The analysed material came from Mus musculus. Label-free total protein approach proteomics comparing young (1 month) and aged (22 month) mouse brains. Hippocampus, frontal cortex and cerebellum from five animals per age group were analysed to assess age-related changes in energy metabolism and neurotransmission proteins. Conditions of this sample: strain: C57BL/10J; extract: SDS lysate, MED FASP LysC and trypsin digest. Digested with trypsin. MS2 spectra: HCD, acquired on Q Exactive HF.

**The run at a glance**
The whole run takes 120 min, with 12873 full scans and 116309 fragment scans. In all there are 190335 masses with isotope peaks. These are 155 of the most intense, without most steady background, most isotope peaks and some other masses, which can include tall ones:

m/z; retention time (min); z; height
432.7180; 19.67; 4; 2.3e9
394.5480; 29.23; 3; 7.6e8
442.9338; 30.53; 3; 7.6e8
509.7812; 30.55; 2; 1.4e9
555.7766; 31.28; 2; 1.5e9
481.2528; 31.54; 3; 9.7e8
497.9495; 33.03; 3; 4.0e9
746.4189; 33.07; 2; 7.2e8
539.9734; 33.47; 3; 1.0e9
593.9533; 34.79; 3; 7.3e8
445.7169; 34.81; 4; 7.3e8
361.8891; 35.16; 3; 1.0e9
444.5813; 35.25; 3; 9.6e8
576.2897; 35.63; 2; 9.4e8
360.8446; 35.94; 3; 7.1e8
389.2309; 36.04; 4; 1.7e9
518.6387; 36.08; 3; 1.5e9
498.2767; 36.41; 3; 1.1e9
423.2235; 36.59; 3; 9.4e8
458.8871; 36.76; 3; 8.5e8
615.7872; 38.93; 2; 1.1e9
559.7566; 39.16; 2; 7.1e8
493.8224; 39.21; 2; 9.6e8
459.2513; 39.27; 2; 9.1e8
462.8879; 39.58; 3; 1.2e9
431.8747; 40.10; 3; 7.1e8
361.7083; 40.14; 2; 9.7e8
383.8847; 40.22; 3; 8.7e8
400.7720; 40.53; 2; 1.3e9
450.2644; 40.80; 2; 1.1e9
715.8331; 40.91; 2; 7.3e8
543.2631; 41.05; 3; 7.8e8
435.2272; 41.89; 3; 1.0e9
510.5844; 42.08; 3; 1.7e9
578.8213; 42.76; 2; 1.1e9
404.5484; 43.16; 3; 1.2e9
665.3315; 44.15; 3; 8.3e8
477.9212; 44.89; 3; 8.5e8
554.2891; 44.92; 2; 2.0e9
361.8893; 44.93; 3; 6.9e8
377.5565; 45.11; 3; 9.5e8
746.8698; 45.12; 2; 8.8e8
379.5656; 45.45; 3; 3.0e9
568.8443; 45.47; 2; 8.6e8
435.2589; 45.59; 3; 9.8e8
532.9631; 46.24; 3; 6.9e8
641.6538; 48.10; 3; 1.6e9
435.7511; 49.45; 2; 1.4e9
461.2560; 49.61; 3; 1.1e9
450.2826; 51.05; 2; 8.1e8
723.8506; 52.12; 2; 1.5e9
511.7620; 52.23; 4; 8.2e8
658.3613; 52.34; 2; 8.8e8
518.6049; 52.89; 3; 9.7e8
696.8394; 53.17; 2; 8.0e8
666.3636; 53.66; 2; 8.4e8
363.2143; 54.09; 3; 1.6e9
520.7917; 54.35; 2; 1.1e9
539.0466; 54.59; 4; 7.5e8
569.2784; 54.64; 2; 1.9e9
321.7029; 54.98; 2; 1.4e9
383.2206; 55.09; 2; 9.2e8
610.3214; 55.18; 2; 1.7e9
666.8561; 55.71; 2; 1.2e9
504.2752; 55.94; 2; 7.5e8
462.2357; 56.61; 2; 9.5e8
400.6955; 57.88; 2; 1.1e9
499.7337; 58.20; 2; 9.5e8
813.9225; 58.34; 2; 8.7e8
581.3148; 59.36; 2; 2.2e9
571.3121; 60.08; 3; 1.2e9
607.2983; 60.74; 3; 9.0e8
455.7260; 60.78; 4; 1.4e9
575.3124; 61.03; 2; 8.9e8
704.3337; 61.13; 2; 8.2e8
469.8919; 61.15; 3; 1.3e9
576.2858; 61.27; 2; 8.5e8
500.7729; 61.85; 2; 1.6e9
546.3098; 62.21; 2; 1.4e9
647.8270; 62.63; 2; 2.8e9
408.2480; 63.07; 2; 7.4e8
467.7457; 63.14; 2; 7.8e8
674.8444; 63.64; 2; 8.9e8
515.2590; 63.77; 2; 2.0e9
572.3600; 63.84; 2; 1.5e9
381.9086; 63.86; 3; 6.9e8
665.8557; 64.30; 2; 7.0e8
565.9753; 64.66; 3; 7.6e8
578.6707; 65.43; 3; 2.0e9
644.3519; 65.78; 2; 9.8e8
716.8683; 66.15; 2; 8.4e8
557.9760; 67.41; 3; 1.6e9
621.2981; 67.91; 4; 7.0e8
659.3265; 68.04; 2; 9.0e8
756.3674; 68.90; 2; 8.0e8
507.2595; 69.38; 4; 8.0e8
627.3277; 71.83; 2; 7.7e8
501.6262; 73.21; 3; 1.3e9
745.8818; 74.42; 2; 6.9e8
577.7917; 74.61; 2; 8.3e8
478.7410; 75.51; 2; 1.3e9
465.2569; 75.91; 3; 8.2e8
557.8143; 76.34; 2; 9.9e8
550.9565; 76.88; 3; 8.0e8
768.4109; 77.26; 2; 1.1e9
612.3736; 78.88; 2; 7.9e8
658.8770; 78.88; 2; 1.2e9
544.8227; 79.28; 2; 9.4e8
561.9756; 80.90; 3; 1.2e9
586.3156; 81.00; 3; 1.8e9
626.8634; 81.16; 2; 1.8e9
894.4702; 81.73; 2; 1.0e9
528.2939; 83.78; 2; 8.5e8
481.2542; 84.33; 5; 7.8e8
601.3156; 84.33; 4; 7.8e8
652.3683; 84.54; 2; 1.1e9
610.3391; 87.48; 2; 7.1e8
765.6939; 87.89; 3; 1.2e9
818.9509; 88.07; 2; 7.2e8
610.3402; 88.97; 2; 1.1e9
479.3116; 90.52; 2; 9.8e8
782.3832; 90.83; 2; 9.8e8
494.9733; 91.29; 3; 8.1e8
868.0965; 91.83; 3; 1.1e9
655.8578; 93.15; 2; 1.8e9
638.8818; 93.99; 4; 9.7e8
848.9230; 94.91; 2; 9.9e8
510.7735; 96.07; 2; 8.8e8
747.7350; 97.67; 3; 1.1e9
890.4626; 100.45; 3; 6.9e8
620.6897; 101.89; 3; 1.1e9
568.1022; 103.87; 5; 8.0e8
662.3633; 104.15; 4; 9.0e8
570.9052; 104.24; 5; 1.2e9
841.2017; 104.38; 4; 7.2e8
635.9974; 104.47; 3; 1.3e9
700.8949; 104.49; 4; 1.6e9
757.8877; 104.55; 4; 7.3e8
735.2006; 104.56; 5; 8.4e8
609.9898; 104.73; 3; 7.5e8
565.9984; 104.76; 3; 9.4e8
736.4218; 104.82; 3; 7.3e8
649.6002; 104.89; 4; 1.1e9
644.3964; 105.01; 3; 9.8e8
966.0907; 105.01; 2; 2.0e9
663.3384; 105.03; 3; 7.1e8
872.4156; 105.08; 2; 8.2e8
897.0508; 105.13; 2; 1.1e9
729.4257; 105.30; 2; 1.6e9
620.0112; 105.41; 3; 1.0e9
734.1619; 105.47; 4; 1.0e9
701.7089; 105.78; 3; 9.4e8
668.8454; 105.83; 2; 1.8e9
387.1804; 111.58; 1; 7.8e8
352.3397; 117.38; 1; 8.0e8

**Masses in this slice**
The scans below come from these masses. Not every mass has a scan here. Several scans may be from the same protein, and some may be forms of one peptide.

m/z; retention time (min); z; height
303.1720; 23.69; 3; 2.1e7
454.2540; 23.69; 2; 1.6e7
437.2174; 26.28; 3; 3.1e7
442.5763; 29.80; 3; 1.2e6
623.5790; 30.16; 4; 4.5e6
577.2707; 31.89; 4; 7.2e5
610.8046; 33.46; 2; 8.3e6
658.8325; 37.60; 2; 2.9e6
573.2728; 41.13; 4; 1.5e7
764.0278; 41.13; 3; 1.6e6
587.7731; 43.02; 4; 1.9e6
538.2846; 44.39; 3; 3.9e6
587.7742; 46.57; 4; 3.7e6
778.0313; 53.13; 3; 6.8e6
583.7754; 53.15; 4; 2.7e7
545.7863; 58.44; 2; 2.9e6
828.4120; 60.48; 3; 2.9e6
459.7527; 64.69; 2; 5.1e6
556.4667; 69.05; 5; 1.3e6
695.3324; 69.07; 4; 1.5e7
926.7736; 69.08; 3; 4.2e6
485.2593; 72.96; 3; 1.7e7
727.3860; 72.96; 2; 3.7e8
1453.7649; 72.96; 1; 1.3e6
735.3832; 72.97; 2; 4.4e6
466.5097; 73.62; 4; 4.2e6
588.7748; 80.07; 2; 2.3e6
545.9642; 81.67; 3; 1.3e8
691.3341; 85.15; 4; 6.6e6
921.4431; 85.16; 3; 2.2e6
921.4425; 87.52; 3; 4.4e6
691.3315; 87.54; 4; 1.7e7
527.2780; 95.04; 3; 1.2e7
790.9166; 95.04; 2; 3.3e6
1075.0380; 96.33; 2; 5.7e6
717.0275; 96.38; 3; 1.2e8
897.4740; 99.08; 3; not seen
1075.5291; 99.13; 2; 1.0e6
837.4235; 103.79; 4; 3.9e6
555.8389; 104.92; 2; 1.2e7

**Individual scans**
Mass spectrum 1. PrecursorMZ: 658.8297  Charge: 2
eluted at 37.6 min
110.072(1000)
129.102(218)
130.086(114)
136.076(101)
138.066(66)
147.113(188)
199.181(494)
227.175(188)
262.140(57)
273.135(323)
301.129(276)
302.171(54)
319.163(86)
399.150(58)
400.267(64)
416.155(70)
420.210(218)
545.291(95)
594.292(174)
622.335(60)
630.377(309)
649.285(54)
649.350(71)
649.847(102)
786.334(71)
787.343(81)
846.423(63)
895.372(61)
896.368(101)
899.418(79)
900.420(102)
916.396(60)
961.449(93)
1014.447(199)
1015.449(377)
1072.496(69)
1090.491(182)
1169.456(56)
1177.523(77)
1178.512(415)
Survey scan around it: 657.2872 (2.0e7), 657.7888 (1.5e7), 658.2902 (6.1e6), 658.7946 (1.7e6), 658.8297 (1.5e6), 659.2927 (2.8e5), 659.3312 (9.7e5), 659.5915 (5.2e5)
What each peak is:
y3 +PVS: 302.171
y8: 846.423
y9 +N[Deamidated]: 961.449
y10 +E: 1090.491
b2 +II: 227.175
a2: 199.181
Rank 1: IIEN[Deamidated]GETEKPVS (medium)

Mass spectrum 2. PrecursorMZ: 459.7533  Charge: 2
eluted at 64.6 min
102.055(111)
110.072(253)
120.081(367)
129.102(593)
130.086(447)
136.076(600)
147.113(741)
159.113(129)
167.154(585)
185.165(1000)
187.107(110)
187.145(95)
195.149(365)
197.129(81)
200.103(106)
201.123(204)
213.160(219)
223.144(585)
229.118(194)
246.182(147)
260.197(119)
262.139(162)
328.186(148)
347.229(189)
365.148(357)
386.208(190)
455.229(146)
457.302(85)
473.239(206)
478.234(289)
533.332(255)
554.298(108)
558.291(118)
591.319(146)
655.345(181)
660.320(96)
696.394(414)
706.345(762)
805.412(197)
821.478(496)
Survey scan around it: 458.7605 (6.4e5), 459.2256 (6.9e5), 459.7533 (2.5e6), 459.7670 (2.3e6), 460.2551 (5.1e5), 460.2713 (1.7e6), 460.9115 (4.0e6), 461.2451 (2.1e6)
What each peak is:
y1 +K: 147.113
y2 +D: 262.139
y3 +C: 365.148
y4 +I: 478.234
y5 +I: 591.319
y6 +D: 706.345
y7 +V: 805.412
b2 +LV: 213.160
b3 +D: 328.186
y1-H2O: 129.102
y1-NH3: 130.086
b2-H2O: 195.149
a2: 185.165
int. DI-CO: 201.123
int. DI: 229.118
Rank 1: LVDIICDK (high)

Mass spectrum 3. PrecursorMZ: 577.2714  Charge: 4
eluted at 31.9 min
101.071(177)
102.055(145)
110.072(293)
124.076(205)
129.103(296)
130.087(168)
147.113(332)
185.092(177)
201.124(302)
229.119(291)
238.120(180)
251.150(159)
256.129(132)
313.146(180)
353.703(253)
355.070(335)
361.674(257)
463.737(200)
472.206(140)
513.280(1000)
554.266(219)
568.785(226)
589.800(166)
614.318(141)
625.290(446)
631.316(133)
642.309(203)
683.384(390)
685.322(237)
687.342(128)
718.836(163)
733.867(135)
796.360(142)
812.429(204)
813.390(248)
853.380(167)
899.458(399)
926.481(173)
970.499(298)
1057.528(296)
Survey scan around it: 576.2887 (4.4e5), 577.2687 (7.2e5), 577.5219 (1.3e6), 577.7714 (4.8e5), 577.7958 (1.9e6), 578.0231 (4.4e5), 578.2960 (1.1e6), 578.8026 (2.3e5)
What each peak is:
y1 +K: 147.113
y6^2+: 353.703
y11^2+: 589.800
b5: 625.290
b5^2+: 313.146
b6^2+ +P: 361.674
b7 +M: 853.380
y1-H2O: 129.103
y1-NH3: 130.087
y13-NH3^2+: 718.836
Q immonium: 101.071
E immonium: 102.055
H immonium: 110.072
Rank 1: MRHEAPMQM[Oxidation]ASAQDARFGQK (medium); or MRHEAPM[Oxidation]QMASAQDARFGQK (very low)
These differ only in where the modification sits.

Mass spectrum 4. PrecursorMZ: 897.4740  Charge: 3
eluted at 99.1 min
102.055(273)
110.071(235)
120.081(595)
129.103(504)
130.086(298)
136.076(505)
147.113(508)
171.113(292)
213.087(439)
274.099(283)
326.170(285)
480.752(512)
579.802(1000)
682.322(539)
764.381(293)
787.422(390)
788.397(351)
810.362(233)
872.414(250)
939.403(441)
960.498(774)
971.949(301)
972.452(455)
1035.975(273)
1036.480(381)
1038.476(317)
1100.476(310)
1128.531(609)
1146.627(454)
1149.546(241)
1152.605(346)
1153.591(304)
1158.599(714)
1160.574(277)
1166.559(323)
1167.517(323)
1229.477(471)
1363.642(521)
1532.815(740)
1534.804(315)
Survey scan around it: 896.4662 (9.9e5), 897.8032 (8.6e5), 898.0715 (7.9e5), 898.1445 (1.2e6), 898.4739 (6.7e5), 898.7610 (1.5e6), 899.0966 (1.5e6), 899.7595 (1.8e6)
What each peak is:
y1 +K: 147.113
y8: 960.498
y8^2+: 480.752
y10 +PT: 1158.599
y10^2+: 579.802
y20^2+: 1152.605
b3 +GES: 274.099
b14: 1532.815
y1-H2O: 129.103
y1-NH3: 130.086
E immonium: 102.055
F immonium: 120.081
Y immonium: 136.076
Rank 1: GESIPIRLFLAGYDPTPTMRDVNK (low)

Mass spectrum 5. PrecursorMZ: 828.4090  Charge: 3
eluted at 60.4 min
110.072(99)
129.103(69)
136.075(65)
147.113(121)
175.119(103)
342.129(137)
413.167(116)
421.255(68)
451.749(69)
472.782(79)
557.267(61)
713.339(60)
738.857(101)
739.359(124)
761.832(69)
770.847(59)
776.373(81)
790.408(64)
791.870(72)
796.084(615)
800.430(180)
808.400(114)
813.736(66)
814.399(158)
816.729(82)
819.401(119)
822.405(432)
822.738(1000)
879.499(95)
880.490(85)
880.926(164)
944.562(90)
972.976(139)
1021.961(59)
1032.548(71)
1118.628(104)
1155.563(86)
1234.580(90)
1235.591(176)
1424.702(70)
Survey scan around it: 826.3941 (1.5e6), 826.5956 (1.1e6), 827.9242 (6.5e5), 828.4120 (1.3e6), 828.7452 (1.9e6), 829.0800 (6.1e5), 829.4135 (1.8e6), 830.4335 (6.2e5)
What each peak is: no assignments
Rank 1: unknown

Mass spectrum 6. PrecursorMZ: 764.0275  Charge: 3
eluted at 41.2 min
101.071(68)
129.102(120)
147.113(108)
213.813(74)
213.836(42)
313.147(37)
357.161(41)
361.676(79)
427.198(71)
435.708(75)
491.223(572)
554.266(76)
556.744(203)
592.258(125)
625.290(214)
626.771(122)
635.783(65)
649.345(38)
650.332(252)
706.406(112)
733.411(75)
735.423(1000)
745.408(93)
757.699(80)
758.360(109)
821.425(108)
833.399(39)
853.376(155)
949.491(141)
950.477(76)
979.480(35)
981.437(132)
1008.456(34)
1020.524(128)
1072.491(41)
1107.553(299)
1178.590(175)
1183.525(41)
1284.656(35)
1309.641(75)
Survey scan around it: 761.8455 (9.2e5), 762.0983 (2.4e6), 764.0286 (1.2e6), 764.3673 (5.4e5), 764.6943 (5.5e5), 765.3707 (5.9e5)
What each peak is:
y1 +K: 147.113
y6: 706.406
y7 +D: 821.425
y8 +Q: 949.491
y9 +A: 1020.524
y10 +S: 1107.553
y11 +A: 1178.590
y12 +M: 1309.641
y15^2+ +PMQ: 833.399
b5: 625.290
b5^2+: 313.147
b6^2+ +P: 361.676
b7 +M: 853.376
b7^2+: 427.198
b8 +Q: 981.437
b8^2+: 491.223
b9^2+ +M: 556.744
b10 +A: 1183.525
b10^2+: 592.258
b11^2+ +S: 635.783
b18^2+: 1008.456
b19^2+ +Q: 1072.491
y1-H2O: 129.102
b11-H2O^2+: 626.771
prec-NH3^3+: 758.360
int. PMQ: 357.161
Q immonium: 101.071
Rank 1: MRHEAPMQMASAQDARFGQK (high)

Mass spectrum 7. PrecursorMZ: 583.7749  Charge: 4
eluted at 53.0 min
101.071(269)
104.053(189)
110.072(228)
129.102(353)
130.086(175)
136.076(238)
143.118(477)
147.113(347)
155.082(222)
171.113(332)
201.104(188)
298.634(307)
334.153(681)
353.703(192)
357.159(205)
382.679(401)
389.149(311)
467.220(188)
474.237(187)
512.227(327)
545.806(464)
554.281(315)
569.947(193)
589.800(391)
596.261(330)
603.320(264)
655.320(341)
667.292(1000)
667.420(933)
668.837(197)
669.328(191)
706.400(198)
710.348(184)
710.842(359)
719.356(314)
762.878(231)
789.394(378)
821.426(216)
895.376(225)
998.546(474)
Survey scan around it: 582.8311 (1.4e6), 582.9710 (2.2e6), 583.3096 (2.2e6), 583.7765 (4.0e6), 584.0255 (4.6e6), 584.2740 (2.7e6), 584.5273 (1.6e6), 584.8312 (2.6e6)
Against scan 6, the neutral mass is about 42.01 Da heavier. The peaks in common include that scan's y1, y6 and y7. Shifted by that mass, divided by the ion's charge: scan 6's b5 to 667.292, b5^2+ to 334.153, b6^2+ to 382.679, b8^2+ to 512.227.
What each peak is:
y1 +K: 147.113
y6: 706.400
y6^2+: 353.703
y7 +D: 821.426
y10^2+ +SAQ: 554.281
y11^2+ +A: 589.800
y12^2+ +M: 655.320
y13^2+ +Q: 719.356
b3 +[Acetyl]-MRH: 467.220
b4 +E: 596.261
b4^2+: 298.634
b5 +A: 667.292
b5^2+: 334.153
b6^2+ +P: 382.679
b8^2+ +MQ: 512.227
y1-H2O: 129.102
y1-NH3: 130.086
y13-H2O^2+: 710.348
y13-NH3^2+: 710.842
int. PMQ: 357.159
Q immonium: 101.071
M immonium: 104.053
H immonium: 110.072
Rank 1: [Acetyl]-MRHEAPMQMASAQDARFGQK (high)

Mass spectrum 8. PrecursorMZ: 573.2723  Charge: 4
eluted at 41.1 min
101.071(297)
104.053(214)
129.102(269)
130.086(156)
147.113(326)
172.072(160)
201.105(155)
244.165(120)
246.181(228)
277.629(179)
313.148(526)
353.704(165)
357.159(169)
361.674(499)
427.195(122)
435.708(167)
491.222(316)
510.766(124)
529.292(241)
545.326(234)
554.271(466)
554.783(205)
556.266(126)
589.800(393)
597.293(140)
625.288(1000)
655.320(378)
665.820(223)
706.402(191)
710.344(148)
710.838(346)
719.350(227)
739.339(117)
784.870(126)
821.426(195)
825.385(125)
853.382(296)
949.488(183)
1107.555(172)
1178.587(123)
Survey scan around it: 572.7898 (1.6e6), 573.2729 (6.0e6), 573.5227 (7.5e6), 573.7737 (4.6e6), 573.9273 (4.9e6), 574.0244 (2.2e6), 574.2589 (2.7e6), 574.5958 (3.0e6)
Same neutral mass as scan 6, at another charge and at about the same time. The peaks in common include scan 6's b7^2+, b8^2+, y1, y6, y7, y8, y10 and y11.
What each peak is:
y1 +K: 147.113
y6: 706.402
y6^2+: 353.704
y7 +D: 821.426
y8 +Q: 949.488
y9^2+ +A: 510.766
y10 +S: 1107.555
y11 +A: 1178.587
y11^2+: 589.800
y12^2+ +M: 655.320
y13^2+ +Q: 719.350
y14^2+ +M: 784.870
b4^2+: 277.629
b5 +A: 625.288
b5^2+: 313.148
b6^2+ +P: 361.674
b7 +M: 853.382
b7^2+: 427.195
b8^2+ +Q: 491.222
y1-H2O: 129.102
y1-NH3: 130.086
y13-H2O^2+: 710.344
y13-NH3^2+: 710.838
a5: 597.293
a7: 825.385
int. PMQ: 357.159
Q immonium: 101.071
M immonium: 104.053
Rank 1: MRHEAPMQMASAQDARFGQK (high)

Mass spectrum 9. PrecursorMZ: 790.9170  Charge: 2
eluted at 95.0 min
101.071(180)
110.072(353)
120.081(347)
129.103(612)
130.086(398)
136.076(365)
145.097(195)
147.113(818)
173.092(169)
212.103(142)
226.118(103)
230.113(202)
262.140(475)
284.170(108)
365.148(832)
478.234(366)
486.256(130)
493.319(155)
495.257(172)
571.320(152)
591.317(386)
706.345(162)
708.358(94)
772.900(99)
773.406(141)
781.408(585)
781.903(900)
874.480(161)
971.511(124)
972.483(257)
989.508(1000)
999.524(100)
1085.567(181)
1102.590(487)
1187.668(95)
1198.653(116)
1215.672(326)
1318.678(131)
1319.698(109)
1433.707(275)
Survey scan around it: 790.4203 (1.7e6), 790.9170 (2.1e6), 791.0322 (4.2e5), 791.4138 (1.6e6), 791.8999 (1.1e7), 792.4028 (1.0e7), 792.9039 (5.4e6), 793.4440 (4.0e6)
What each peak is:
y1 +K: 147.113
y2 +D: 262.140
y3 +C: 365.148
y4 +I: 478.234
y5 +I: 591.317
y6 +D: 706.345
b2 +QT: 230.113
b7: 874.480
b8 +D: 989.508
b8^2+: 495.257
b9 +I: 1102.590
b10 +I: 1215.672
b11 +C: 1318.678
b12 +D: 1433.707
y1-H2O: 129.103
y1-NH3: 130.086
b2-H2O: 212.103
b8-NH3: 972.483
b8-H2O^2+: 486.256
b9-NH3: 1085.567
b10-NH3: 1198.653
b12-H2O^2+: 708.358
a1: 101.071
prec-H2O^2+: 781.408
prec-NH3^2+: 781.903
F immonium: 120.081
Rank 1: QTFERLVDIICDK selected as M+1 (high)

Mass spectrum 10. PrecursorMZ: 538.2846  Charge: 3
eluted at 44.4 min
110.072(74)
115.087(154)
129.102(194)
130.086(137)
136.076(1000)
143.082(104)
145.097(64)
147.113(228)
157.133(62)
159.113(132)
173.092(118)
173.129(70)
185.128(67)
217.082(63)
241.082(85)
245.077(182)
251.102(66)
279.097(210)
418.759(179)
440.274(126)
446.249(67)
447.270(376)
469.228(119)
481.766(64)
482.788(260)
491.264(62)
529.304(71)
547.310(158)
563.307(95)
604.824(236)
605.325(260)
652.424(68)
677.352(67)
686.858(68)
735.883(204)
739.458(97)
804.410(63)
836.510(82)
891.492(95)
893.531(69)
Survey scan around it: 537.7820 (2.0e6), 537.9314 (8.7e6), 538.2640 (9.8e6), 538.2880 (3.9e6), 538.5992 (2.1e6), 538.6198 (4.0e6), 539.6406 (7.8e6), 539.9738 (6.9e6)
What each peak is:
y1 +K: 147.113
y5: 563.307
y13^2+: 735.883
b2 +AA: 143.082
b9^2+: 469.228
y1-H2O: 129.102
y1-NH3: 130.086
b8-H2O: 804.410
a2: 115.087
H immonium: 110.072
Rank 1: AASHRALDDISESIK (fairly high)

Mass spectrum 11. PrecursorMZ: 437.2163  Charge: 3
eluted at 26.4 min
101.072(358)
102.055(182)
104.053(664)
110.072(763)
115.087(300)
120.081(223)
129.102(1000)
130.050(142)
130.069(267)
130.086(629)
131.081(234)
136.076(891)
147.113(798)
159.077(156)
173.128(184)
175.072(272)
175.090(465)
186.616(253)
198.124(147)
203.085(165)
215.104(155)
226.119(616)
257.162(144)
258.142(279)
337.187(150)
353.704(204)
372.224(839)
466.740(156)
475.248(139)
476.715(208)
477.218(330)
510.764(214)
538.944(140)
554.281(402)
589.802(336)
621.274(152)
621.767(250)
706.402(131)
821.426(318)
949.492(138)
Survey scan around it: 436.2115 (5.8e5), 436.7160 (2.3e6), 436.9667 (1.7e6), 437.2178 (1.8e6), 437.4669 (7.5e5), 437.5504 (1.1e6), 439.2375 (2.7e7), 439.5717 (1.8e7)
Against scan 8, this peptide measures about 980.43 Da lighter. The peaks in common include that scan's y1, y6, y6^2+, y7, y8, y9^2+ and y11^2+.
What each peak is:
y1 +K: 147.113
y6: 706.402
y6^2+: 353.704
y7 +D: 821.426
y8 +Q: 949.492
y8^2+: 475.248
y9^2+ +A: 510.764
y10^2+ +S: 554.281
y11^2+ +A: 589.802
b2 +MA: 203.085
y1-H2O: 129.102
y1-NH3: 130.086
y2-H2O: 257.162
y2-NH3: 258.142
y8-NH3^2+: 466.740
a2: 175.090
Q immonium: 101.072
M immonium: 104.053
F immonium: 120.081
Rank 1: MASAQDARFGQK (high)

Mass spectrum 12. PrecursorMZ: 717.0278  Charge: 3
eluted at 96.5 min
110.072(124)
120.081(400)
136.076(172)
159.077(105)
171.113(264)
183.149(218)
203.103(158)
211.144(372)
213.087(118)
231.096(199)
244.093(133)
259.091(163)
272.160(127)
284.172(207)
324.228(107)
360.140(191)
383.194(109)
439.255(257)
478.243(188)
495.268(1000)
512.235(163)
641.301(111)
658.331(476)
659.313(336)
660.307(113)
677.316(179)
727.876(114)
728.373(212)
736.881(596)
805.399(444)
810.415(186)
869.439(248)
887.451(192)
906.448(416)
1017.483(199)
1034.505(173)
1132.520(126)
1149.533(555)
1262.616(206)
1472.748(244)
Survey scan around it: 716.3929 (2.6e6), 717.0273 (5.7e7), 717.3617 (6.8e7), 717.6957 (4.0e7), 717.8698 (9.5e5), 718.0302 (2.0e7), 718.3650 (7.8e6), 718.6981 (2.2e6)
What each peak is:
y2 +HK: 284.172
y4 +PN: 495.268
y5 +Y: 658.331
y6 +F: 805.399
y7 +T: 906.448
y8 +Q: 1034.505
y9 +D: 1149.533
y10 +I: 1262.616
y12 +PL: 1472.748
y12^2+: 736.881
y13^2+ +F: 810.415
b2 +LG: 171.113
b3 +T: 272.160
b6 +EEF: 677.316
b8 +PL: 887.451
y4-NH3: 478.243
y5-NH3: 641.301
y8-NH3: 1017.483
y12-H2O^2+: 727.876
y12-NH3^2+: 728.373
b4-H2O: 383.194
b5-H2O: 512.235
b8-H2O: 869.439
int. GT: 159.077
int. PL-CO: 183.149
int. TE-CO: 203.103
int. PL: 211.144
int. TE-H2O: 213.087
int. TE: 231.096
int. DQ: 244.093
int. EE: 259.091
int. PLI: 324.228
int. TEE: 360.140
int. PLID: 439.255
H immonium: 110.072
F immonium: 120.081
Y immonium: 136.076
Rank 1: LGTEEFPLIDQTFYPNHK (high)

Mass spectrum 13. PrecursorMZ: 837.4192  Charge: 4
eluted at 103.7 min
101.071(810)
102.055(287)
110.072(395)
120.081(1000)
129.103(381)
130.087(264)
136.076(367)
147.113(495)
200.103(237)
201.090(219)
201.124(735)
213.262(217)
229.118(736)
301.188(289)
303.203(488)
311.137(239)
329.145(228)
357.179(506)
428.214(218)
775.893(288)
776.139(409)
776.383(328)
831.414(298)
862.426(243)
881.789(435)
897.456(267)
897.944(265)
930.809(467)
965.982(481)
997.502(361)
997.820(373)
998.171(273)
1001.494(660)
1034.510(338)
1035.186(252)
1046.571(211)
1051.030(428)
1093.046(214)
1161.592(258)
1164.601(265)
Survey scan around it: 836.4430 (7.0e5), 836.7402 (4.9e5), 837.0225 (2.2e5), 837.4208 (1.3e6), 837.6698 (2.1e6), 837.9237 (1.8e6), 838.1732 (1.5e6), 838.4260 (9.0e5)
What each peak is:
y1 +K: 147.113
y3 +GV: 303.203
y9: 1046.571
y10 +D: 1161.592
y14^2+: 776.383
y17^2+ +ANG: 897.456
y18^2+ +H: 965.982
y19^2+ +A: 1001.494
y20^2+ +V: 1051.030
y22^2+ +NL: 1164.601
y25^3+ +SDL: 881.789
y26^3+ +F: 930.809
y28^3+ +AE: 997.502
b2 +VE: 229.118
b3 +Q: 357.179
b4 +A: 428.214
b29^3+: 1034.510
y1-H2O: 129.103
y1-NH3: 130.087
a2: 201.124
int. QA: 200.103
int. AE: 201.090
int. EQA-H2O: 311.137
int. EQA: 329.145
Q immonium: 101.071
E immonium: 102.055
H immonium: 110.072
F immonium: 120.081
Rank 1: VEQAEFSDLNLVAHANGGFSVDMEVLRN[Deamidated]GVK (fairly high)

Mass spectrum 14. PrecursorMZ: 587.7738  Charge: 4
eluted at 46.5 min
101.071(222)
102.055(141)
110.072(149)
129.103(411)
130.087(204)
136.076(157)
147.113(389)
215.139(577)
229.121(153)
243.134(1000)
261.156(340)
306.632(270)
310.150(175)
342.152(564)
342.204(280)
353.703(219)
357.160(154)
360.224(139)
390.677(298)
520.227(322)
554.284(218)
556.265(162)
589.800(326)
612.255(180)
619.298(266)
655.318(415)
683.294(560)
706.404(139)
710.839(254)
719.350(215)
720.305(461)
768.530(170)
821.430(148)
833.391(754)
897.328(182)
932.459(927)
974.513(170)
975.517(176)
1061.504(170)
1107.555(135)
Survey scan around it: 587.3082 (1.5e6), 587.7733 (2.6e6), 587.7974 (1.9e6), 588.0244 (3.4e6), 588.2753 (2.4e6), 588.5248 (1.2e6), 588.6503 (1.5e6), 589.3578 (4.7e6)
Relative to scan 7, the neutral mass is about 16.00 Da heavier. Recurring here: that scan's y1, y6, y6^2+, y7, y10^2+, y11^2+, y12^2+ and y13^2+. Moved by the same mass, divided by the ion's charge: that scan's b4 to 612.255, b4^2+ to 306.632, b5 to 683.294, b5^2+ to 342.152, b6^2+ to 390.677.
What each peak is:
y1 +K: 147.113
y6: 706.404
y6^2+: 353.703
y7 +D: 821.430
y10 +SAQ: 1107.555
y10^2+: 554.284
y11^2+ +A: 589.800
y12^2+ +M: 655.318
y13^2+ +Q: 719.350
y15^2+ +PM: 833.391
b4: 612.255
b4^2+: 306.632
b5 +A: 683.294
b5^2+: 342.152
b6^2+ +P: 390.677
b8^2+ +MQ: 520.227
y1-H2O: 129.103
y1-NH3: 130.087
y8-NH3: 932.459
y13-NH3^2+: 710.839
b5-CH4SO: 619.298
int. PMQ: 357.160
Q immonium: 101.071
E immonium: 102.055
H immonium: 110.072
Rank 1: [Acetyl]-M[Oxidation]RHEAPMQMASAQDARFGQK (high)

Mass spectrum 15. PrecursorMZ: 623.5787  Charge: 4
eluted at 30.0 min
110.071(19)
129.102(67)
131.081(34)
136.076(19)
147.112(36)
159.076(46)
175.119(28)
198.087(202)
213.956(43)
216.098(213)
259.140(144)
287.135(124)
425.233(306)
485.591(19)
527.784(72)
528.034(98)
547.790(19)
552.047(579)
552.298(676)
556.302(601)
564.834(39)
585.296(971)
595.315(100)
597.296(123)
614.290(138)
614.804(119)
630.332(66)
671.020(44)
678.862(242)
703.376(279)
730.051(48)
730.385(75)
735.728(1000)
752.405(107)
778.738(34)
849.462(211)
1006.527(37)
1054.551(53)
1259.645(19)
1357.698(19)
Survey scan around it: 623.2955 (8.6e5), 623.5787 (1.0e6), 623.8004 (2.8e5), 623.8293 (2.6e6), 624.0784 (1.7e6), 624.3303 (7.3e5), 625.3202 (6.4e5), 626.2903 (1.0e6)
What each peak is:
y1 +R: 175.119
y8: 752.405
y9 +P: 849.462
y9^2+: 425.233
y20^3+: 671.020
y21^2+ +P: 1054.551
y21^3+: 703.376
y22^3+ +P: 735.728
b2 +AS: 159.076
b3 +G: 216.098
b4 +A: 287.135
y2-NH3: 259.140
b3-H2O: 198.087
a2: 131.081
Rank 1: ASGAPPGGQQRQGPPQKPPGPAGPTR (fairly high)

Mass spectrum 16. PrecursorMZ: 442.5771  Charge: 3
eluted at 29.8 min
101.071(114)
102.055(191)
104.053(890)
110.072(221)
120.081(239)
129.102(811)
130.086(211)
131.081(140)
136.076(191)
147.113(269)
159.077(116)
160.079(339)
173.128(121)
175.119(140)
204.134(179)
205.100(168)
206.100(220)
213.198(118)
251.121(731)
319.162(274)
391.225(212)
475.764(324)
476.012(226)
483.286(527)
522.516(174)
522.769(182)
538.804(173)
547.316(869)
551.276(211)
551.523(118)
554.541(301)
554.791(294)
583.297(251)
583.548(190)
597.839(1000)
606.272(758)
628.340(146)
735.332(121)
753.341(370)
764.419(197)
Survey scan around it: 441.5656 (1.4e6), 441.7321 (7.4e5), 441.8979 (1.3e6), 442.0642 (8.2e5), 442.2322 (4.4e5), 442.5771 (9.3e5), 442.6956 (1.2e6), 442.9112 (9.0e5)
What each peak is:
y1 +R: 175.119
y6^2+: 391.225
y8^2+ +AL: 483.286
y9^2+ +Q: 547.316
y10^2+ +T: 597.839
y6-NH3: 764.419
y9-NH3^2+: 538.804
a2: 205.100
Q immonium: 101.071
M immonium: 104.053
Rank 1: MTQALPRQPQR (high)

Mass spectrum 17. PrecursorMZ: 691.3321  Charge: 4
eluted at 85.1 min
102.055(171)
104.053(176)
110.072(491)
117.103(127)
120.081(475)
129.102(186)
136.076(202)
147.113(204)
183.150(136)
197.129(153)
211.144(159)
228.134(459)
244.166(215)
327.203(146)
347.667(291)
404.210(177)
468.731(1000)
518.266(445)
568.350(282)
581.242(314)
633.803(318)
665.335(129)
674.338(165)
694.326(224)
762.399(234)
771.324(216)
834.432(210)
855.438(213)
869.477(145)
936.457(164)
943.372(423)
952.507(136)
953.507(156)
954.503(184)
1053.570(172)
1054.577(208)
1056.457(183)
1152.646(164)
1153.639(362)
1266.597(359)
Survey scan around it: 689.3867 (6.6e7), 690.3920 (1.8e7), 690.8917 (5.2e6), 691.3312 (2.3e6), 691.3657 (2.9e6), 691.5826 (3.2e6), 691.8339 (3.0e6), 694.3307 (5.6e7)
What each peak is:
y1 +K: 147.113
y6: 771.324
y8 +GD: 943.372
y9 +I: 1056.457
y11 +PL: 1266.597
y11^2+: 633.803
b5: 581.242
b6 +I: 694.326
b6^2+: 347.667
b7^2+ +I: 404.210
b8 +E: 936.457
b8^2+: 468.731
b9^2+ +V: 518.266
y1-H2O: 129.102
b13-H2O^2+: 674.338
int. PL-CO: 183.150
int. PL: 211.144
E immonium: 102.055
M immonium: 104.053
H immonium: 110.072
Rank 1: DGRDHIIEVVGSSMPLIGDHQDEDK (fairly high)

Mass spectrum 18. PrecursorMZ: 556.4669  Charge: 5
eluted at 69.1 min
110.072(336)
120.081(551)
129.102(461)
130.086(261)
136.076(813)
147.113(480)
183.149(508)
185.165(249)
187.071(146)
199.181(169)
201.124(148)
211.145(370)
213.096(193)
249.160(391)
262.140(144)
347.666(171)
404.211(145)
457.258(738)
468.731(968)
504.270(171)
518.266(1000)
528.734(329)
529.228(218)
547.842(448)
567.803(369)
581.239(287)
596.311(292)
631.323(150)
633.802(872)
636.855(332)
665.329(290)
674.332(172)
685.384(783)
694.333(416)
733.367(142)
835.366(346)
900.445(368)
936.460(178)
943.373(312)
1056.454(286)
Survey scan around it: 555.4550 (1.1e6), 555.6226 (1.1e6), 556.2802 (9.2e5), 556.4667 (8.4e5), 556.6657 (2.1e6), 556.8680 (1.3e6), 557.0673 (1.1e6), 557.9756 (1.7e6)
Compared with scan 17, the neutral mass is about 16.00 Da heavier. Shared peaks include scan 17's b7^2+, b8, b8^2+, b9^2+, y1, y8, y9 and y11^2+.
What each peak is:
y1 +K: 147.113
y2 +D: 262.140
y8: 943.373
y9 +I: 1056.454
y9^2+: 528.734
y11^2+ +PL: 633.802
y20^3+: 733.367
b5: 581.239
b6 +I: 694.333
b6^2+: 347.666
b7^2+ +I: 404.211
b8 +E: 936.460
b8^2+: 468.731
b9^2+ +V: 518.266
b10^2+ +V: 567.803
b11^2+ +G: 596.311
y1-H2O: 129.102
y1-NH3: 130.086
b12-NH3^2+: 631.323
b13-H2O^2+: 674.332
int. PL-CO: 183.149
int. PL: 211.145
H immonium: 110.072
Rank 1: DGRDHIIEVVGSSM[Oxidation]PLIGDHQDEDK (high)

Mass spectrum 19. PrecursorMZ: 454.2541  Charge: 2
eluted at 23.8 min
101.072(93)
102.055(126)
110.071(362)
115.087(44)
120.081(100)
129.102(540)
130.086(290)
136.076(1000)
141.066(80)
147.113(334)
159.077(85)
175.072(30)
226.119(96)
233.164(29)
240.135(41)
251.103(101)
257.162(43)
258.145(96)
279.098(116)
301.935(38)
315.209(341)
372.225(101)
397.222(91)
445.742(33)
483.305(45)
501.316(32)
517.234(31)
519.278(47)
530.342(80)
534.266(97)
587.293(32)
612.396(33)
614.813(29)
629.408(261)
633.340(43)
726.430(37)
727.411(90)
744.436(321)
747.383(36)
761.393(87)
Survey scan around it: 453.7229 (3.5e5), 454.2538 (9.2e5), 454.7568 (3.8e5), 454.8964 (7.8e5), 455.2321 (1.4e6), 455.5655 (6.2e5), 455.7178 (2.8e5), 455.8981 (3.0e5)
What each peak is:
y1 +K: 147.113
y4 +RVQ: 530.342
y5 +V: 629.408
y5^2+: 315.209
y6 +D: 744.436
b2 +YD: 279.098
b4 +VR: 534.266
b5 +V: 633.340
b6 +Q: 761.393
y1-H2O: 129.102
y1-NH3: 130.086
y2-NH3: 258.145
y4-NH3^2+: 257.162
y6-H2O: 726.430
y6-NH3: 727.411
a2: 251.103
prec-NH3^2+: 445.742
int. VRVQ: 483.305
Q immonium: 101.072
Y immonium: 136.076
Rank 1: YDVRVQK (high)

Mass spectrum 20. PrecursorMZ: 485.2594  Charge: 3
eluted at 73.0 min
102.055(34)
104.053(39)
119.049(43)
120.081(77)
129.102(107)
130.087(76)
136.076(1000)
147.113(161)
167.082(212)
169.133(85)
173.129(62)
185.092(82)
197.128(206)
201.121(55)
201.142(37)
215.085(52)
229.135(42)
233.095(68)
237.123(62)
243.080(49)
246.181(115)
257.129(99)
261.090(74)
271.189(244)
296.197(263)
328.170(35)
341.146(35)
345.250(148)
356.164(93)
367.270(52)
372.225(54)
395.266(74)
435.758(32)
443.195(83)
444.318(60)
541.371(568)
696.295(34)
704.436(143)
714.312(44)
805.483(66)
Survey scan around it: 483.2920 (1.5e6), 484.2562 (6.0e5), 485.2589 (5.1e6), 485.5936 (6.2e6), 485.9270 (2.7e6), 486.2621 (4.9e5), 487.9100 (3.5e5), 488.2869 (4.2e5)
What each peak is:
y1 +K: 147.113
y2 +V: 246.181
y3 +V: 345.250
y3^2+: 173.129
y4 +V: 444.318
y5 +P: 541.371
y5^2+: 271.189
y6 +Y: 704.436
y7 +T: 805.483
b2 +EM: 261.090
y1-H2O: 129.102
y1-NH3: 130.087
b2-H2O: 243.080
b3-H2O: 356.164
b4-H2O: 443.195
a1: 102.055
a2: 233.095
int. PV-CO: 169.133
int. PV: 197.128
int. PVV: 296.197
int. PVVV: 395.266
M immonium: 104.053
Y immonium: 136.076
Rank 1: EMLSSTTYPVVVK (high)

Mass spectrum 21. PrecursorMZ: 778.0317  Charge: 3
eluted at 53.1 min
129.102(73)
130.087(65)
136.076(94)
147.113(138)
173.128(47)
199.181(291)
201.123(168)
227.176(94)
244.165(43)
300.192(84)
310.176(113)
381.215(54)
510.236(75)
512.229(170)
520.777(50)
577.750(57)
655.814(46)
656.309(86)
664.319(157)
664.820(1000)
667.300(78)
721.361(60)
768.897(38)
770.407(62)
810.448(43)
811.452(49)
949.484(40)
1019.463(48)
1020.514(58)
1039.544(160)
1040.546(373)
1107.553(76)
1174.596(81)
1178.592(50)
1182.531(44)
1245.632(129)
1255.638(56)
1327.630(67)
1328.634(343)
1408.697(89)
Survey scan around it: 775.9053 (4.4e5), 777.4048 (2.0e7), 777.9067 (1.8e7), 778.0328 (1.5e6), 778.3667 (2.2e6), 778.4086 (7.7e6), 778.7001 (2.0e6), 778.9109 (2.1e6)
Same neutral mass as scan 7, at another charge and at about the same time. The peaks in common include that scan's b5, b8^2+ and y1.
What each peak is:
y1 +K: 147.113
y8: 949.484
y9 +A: 1020.514
y10 +S: 1107.553
y11 +A: 1178.592
b5: 667.300
b8^2+ +PMQ: 512.229
b9^2+ +M: 577.750
y1-H2O: 129.102
y1-NH3: 130.087
Rank 1: [Acetyl]-MRHEAPMQMASAQDARFGQK (fairly high)

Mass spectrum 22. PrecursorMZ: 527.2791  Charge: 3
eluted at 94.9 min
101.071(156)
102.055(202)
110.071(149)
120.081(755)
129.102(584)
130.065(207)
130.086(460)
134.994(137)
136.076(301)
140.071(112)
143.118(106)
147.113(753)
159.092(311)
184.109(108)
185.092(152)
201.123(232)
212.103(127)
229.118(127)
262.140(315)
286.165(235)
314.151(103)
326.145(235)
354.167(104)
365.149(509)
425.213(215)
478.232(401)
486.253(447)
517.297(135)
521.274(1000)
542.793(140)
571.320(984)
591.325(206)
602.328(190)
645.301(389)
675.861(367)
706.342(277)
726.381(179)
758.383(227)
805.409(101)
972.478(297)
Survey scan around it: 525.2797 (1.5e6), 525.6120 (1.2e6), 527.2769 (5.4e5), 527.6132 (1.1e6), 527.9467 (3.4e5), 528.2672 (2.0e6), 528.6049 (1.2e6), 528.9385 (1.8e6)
Against scan 2, this peptide measures about 661.32 Da heavier. Shared peaks include scan 2's y1, y2, y3, y4, y5, y6 and y7.
What each peak is:
y1 +K: 147.113
y2 +D: 262.140
y3 +C: 365.149
y4 +I: 478.232
y5 +I: 591.325
y6 +D: 706.342
y7 +V: 805.409
y10^2+ +ERL: 602.328
y11^2+ +F: 675.861
y12^2+ +T: 726.381
y1-H2O: 129.102
y1-NH3: 130.086
b2-H2O: 212.103
b5-NH3: 645.301
b6-NH3: 758.383
b8-NH3: 972.478
b8-H2O^2+: 486.253
b9-H2O^2+: 542.793
a1: 101.071
prec-H2O^3+: 521.274
int. DI-CO: 201.123
int. DI: 229.118
E immonium: 102.055
F immonium: 120.081
Rank 1: QTFERLVDIICDK (high)

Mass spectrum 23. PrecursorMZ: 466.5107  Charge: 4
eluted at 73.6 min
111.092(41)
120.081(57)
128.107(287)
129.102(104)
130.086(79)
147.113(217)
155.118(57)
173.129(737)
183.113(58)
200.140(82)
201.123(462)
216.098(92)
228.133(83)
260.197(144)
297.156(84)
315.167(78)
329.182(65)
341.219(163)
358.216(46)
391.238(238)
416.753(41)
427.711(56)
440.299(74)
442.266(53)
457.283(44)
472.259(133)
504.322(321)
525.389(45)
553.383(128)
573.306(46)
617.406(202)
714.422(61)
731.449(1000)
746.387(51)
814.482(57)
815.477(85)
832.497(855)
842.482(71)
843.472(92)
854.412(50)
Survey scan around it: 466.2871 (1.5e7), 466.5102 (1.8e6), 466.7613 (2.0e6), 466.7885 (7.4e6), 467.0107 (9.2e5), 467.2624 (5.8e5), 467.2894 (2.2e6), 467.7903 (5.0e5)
What each peak is:
y1 +K: 147.113
y7: 854.412
y7^2+: 427.711
b4: 440.299
b5 +L: 553.383
y1-H2O: 129.102
y1-NH3: 130.086
y2-H2O: 200.140
y2-NH3: 201.123
a5: 525.389
Rank 1: ARVLLVIDEPHTDWAK (medium)

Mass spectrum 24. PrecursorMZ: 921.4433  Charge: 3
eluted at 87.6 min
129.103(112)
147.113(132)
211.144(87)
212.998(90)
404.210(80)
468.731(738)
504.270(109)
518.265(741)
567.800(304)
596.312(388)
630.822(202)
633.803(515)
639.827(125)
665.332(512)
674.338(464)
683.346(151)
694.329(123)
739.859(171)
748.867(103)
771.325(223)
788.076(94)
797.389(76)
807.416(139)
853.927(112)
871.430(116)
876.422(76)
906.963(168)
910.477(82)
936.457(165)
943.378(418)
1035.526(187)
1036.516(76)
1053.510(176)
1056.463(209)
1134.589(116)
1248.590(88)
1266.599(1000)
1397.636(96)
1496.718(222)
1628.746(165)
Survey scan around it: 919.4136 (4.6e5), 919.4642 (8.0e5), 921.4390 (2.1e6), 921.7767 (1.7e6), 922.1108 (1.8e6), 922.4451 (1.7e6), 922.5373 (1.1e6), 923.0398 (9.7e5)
Same neutral mass as scan 17, in a different charge state, but 3 min later. Recurring here: scan 17's b8^2+, b9^2+, y1, y6, y8, y9, y11 and y11^2+.
What each peak is:
y1 +K: 147.113
y6: 771.325
y8 +GD: 943.378
y9 +I: 1056.463
y11 +PL: 1266.599
y11^2+: 633.803
y12 +M: 1397.636
b6: 694.329
b7 +I: 807.416
b7^2+: 404.210
b8 +E: 936.457
b8^2+: 468.731
b9 +V: 1035.526
b9^2+: 518.265
b10 +V: 1134.589
b10^2+: 567.800
b11^2+ +G: 596.312
b12^2+ +S: 639.827
b13^2+ +S: 683.346
b14 +M: 1496.718
b14^2+: 748.867
b15^2+ +P: 797.389
b16^2+ +L: 853.927
b17^2+ +I: 910.477
y1-H2O: 129.103
y11-H2O: 1248.590
b12-H2O^2+: 630.822
b13-H2O^2+: 674.338
b14-H2O^2+: 739.859
int. PL: 211.144
Rank 1: DGRDHIIEVVGSSMPLIGDHQDEDK (high)

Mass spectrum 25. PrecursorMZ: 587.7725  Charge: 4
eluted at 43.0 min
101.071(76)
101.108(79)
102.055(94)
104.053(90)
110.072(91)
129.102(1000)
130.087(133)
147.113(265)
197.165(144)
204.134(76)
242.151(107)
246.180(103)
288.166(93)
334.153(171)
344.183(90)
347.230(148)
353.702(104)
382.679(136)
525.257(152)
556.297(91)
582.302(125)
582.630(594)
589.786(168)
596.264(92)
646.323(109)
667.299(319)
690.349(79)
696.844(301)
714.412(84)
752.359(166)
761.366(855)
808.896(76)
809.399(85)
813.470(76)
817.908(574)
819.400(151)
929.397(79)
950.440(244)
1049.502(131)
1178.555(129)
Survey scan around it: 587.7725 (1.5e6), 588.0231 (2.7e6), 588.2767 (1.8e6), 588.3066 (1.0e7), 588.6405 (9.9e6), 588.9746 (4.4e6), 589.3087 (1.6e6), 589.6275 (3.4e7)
Relative to scan 7, this peptide measures about 15.99 Da heavier. Recurring here: that scan's b4, b5, b5^2+, b6^2+, y1 and y6^2+.
What each peak is:
y1 +K: 147.113
y6^2+: 353.702
b4: 596.264
b5 +A: 667.299
b5^2+: 334.153
b6^2+ +P: 382.679
y1-H2O: 129.102
y1-NH3: 130.087
Q immonium: 101.071
K immonium: 101.108
E immonium: 102.055
M immonium: 104.053
H immonium: 110.072
Rank 1: [Acetyl]-MRHEAPMQM[Oxidation]ASAQDARFGQK (low); or [Acetyl]-MRHEAPM[Oxidation]QMASAQDARFGQK (very low)
These differ only in where the modification sits.

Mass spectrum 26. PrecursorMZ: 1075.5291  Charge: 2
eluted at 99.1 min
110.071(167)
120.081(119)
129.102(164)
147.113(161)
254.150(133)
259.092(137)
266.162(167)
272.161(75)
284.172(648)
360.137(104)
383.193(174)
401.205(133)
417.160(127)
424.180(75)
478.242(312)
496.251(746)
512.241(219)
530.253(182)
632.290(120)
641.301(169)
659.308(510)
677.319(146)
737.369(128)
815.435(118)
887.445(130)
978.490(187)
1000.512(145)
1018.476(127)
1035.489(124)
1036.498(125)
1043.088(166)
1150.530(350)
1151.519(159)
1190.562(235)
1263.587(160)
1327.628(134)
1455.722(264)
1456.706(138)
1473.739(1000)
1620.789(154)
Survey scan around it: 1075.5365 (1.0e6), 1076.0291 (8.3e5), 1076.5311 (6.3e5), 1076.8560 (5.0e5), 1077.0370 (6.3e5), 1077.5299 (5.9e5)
Compared with scan 12, this peptide measures about 0.98 Da heavier. Shared peaks include that scan's b3, b6, b8 and y2. Moved by the same mass: scan 12's y4 to 496.251, y5 to 659.308, y8 to 1035.489, y9 to 1150.530, y10 to 1263.587.
What each peak is:
y1 +K: 147.113
y2 +H: 284.172
y4 +PN[Deamidated]: 496.251
y5 +Y: 659.308
y8 +QTF: 1035.489
y9 +D: 1150.530
y10 +I: 1263.587
y12 +PL: 1473.739
y12^2+: 737.369
y13 +F: 1620.789
b3 +LGT: 272.161
b4 +E: 401.205
b5 +E: 530.253
b6 +F: 677.319
b8 +PL: 887.445
y1-H2O: 129.102
y2-H2O: 266.162
y4-H2O: 478.242
y8-NH3: 1018.476
y12-H2O: 1455.722
y12-NH3: 1456.706
b3-H2O: 254.150
b4-H2O: 383.193
b5-H2O: 512.241
b12-NH3: 1327.628
int. EE: 259.092
int. GTEE: 417.160
H immonium: 110.071
F immonium: 120.081
y8 isotope: 1036.498
Rank 1: LGTEEFPLIDQTFYPN[Deamidated]HK (high)

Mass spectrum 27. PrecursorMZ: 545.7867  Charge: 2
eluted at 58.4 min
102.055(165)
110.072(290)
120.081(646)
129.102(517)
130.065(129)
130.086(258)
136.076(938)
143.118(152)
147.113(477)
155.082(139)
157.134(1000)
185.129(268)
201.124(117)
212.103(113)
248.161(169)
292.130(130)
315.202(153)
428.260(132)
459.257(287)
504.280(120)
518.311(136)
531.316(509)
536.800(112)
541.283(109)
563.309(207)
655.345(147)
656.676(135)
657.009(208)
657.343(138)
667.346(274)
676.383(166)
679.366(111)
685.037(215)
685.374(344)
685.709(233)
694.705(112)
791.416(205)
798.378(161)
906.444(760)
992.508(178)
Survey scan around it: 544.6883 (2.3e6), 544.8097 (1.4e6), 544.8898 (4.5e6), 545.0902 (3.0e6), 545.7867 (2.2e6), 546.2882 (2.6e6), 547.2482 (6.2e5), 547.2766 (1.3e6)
What each peak is:
y1 +K: 147.113
y5: 563.309
y6 +I: 676.383
y7 +D: 791.416
y8 +D: 906.444
b2 +AL: 185.129
y1-H2O: 129.102
y1-NH3: 130.086
a2: 157.134
E immonium: 102.055
Rank 1: ALDDISESIK (high)

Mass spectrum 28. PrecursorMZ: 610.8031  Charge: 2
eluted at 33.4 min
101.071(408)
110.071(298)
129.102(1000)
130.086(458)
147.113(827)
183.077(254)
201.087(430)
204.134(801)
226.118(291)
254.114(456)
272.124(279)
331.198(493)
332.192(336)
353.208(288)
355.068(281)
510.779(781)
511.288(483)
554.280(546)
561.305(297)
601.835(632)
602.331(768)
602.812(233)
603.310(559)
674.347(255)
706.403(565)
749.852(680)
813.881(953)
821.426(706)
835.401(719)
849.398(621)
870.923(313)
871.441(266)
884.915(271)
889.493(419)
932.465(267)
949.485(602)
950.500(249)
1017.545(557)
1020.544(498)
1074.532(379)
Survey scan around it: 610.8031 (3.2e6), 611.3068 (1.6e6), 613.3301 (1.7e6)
Relative to scan 7, the neutral mass is about 1111.48 Da lighter. The peaks in common include scan 7's y1, y6, y7 and y10^2+.
What each peak is:
y1 +K: 147.113
y3 +GQ: 332.192
y6 +ARF: 706.403
y7 +D: 821.426
y8 +Q: 949.485
y10^2+ +SA: 554.280
b2 +[Acetyl]-AS: 201.087
b3 +A: 272.124
y1-H2O: 129.102
y1-NH3: 130.086
y8-NH3: 932.465
b2-H2O: 183.077
b3-H2O: 254.114
Q immonium: 101.071
Rank 1: [Acetyl]-ASAQDARFGQK (high)

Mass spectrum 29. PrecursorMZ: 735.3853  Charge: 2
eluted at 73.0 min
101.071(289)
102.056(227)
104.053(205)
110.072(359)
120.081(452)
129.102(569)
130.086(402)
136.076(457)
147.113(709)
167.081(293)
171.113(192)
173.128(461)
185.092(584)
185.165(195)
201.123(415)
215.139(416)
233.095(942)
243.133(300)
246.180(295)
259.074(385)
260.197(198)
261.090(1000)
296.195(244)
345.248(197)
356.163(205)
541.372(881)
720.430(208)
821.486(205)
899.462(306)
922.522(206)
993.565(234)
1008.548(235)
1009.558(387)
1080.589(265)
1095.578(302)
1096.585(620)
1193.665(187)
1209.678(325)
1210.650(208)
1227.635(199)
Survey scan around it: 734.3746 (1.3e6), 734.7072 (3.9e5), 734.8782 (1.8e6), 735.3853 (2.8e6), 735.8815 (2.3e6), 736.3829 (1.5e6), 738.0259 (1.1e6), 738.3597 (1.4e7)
What each peak is: no assignments
Rank 1: no peptide assigned

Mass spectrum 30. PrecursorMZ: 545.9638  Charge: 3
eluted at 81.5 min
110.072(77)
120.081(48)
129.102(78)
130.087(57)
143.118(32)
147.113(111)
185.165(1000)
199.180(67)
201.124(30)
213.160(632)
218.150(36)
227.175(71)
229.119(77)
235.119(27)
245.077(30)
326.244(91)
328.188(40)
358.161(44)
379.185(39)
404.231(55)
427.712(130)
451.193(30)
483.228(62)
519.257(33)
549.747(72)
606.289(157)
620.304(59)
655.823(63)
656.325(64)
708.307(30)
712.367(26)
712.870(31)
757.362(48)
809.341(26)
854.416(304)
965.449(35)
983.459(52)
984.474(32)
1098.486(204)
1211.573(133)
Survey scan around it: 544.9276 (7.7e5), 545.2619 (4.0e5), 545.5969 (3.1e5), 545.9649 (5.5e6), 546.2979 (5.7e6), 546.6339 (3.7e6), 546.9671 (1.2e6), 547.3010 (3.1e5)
What each peak is:
y1 +K: 147.113
y2 +A: 218.150
y3 +W: 404.231
y4 +D: 519.257
y5 +T: 620.304
y6 +H: 757.362
y6^2+: 379.185
y7 +P: 854.416
y7^2+: 427.712
y8 +E: 983.459
y9 +D: 1098.486
y9^2+: 549.747
y10 +I: 1211.573
y10^2+: 606.289
y11^2+ +V: 655.823
y12^2+ +L: 712.367
b2 +VL: 213.160
b3 +L: 326.244
y1-H2O: 129.102
y1-NH3: 130.087
y2-NH3: 201.124
y8-H2O: 965.449
y8-H2O^2+: 483.228
a2: 185.165
int. LL-CO: 199.180
int. LL: 227.175
int. ID: 229.119
int. PH: 235.119
int. DE: 245.077
int. VID: 328.188
int. IDE: 358.161
int. PHTD: 451.193
int. PHTDWA: 708.307
H immonium: 110.072
y11^2+ isotope: 656.325
y12^2+ isotope: 712.870
Rank 1: VLLVIDEPHTDWAK (high)

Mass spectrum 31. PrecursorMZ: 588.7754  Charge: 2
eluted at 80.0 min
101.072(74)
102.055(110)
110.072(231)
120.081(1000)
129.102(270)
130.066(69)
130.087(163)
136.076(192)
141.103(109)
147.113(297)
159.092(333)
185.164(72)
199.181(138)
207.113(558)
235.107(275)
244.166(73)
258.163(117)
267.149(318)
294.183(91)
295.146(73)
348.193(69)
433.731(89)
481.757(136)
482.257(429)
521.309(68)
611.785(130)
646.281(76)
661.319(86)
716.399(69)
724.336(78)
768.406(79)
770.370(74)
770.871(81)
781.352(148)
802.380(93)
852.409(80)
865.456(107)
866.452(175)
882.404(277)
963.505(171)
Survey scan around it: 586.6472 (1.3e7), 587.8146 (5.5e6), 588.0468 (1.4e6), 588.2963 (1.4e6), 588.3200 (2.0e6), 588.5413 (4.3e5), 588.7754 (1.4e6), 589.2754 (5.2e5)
What each peak is:
y1 +K: 147.113
y2 +F: 294.183
y6: 724.336
y7 +G: 781.352
y8 +T: 882.404
b2 +FF: 295.146
y1-H2O: 129.102
y1-NH3: 130.087
a2: 267.149
F immonium: 120.081
Rank 1: FFTGPMSDFK (high)

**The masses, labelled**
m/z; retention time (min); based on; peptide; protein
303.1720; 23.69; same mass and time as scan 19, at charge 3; YDVRVQK; Syn1
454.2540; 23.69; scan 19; YDVRVQK; Syn1
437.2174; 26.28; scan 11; MASAQDARFGQK; Rab3c
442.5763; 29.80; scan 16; MTQALPRQPQR; Syn1
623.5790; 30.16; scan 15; ASGAPPGGQQRQGPPQKPPGPAGPTR; Syn1
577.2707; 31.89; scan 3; MRHEAPMQM[Oxidation]ASAQDARFGQK (site uncertain); Rab3c
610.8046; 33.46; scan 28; [Acetyl]-ASAQDARFGQK; Rab3c
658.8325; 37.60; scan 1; IIEN[Deamidated]GETEKPVS (uncertain); Rexo2, if the peptide is right
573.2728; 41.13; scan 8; MRHEAPMQMASAQDARFGQK; Rab3c
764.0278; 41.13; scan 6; MRHEAPMQMASAQDARFGQK; Rab3c
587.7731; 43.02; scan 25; [Acetyl]-MRHEAPMQM[Oxidation]ASAQDARFGQK (site uncertain); Rab3c
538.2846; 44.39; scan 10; AASHRALDDISESIK; Rexo2
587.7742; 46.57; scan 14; [Acetyl]-M[Oxidation]RHEAPMQMASAQDARFGQK; Rab3c
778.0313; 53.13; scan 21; [Acetyl]-MRHEAPMQMASAQDARFGQK; Rab3c
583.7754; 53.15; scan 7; [Acetyl]-MRHEAPMQMASAQDARFGQK; Rab3c
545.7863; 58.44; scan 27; ALDDISESIK; Rexo2
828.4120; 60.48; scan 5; unknown; -
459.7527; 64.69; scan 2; LVDIICDK; Rab3c (or a close relative)
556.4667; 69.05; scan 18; DGRDHIIEVVGSSM[Oxidation]PLIGDHQDEDK; Syn1
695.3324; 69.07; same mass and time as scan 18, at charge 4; DGRDHIIEVVGSSM[Oxidation]PLIGDHQDEDK; Syn1
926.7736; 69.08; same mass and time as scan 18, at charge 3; DGRDHIIEVVGSSM[Oxidation]PLIGDHQDEDK; Syn1
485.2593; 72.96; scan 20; EMLSSTTYPVVVK; Syn1
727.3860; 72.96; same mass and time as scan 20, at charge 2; EMLSSTTYPVVVK; Syn1
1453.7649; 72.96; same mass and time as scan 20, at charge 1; EMLSSTTYPVVVK; Syn1
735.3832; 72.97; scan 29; unknown; -
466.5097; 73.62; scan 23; ARVLLVIDEPHTDWAK (uncertain); Syn1, if the peptide is right
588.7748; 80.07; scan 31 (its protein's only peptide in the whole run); FFTGPMSDFK; Ankh (rests on one peptide)
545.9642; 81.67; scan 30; VLLVIDEPHTDWAK; Syn1
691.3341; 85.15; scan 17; DGRDHIIEVVGSSMPLIGDHQDEDK; Syn1
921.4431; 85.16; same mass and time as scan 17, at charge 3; DGRDHIIEVVGSSMPLIGDHQDEDK; Syn1
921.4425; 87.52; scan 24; DGRDHIIEVVGSSMPLIGDHQDEDK; Syn1
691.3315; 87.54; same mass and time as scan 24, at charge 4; DGRDHIIEVVGSSMPLIGDHQDEDK; Syn1
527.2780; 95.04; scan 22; QTFERLVDIICDK; Rab3c
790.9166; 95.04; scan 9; QTFERLVDIICDK selected as M+1; Rab3c
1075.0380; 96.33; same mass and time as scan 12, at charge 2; LGTEEFPLIDQTFYPNHK; Syn1
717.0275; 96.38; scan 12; LGTEEFPLIDQTFYPNHK; Syn1
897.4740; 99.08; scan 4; GESIPIRLFLAGYDPTPTMRDVNK (uncertain); Vps26a, if the peptide is right
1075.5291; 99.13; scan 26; LGTEEFPLIDQTFYPN[Deamidated]HK; Syn1
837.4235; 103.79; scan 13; VEQAEFSDLNLVAHANGGFSVDMEVLRN[Deamidated]GVK; Syn1
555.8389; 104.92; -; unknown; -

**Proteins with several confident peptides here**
- Scans 2, 3, 6, 7, 8, 9, 11, 14, 21, 22, 25 and 28: 5 peptides of Ras-related protein Rab-3C (Rab3c, P62823). These scans cover residues 1-20 and 182-194 of its 227 residues. 1 of the peptides could also come from a close relative.
- Scans 10 and 27: 2 peptides of Oligoribonuclease, mitochondrial (Rexo2, Q9D8S4). These scans cover residues 191-205 of its 237 residues. Scan 1 may belong here too.
- Scans 12, 13, 15, 16, 17, 18, 19, 20, 24, 26 and 30: 8 peptides of Synapsin-1 (Syn1, O88935). These scans cover residues 115-128, 143-173, 239-269, 312-318, 379-403, 414-424 and 577-602 of its 706 residues. Scan 23 may belong here too.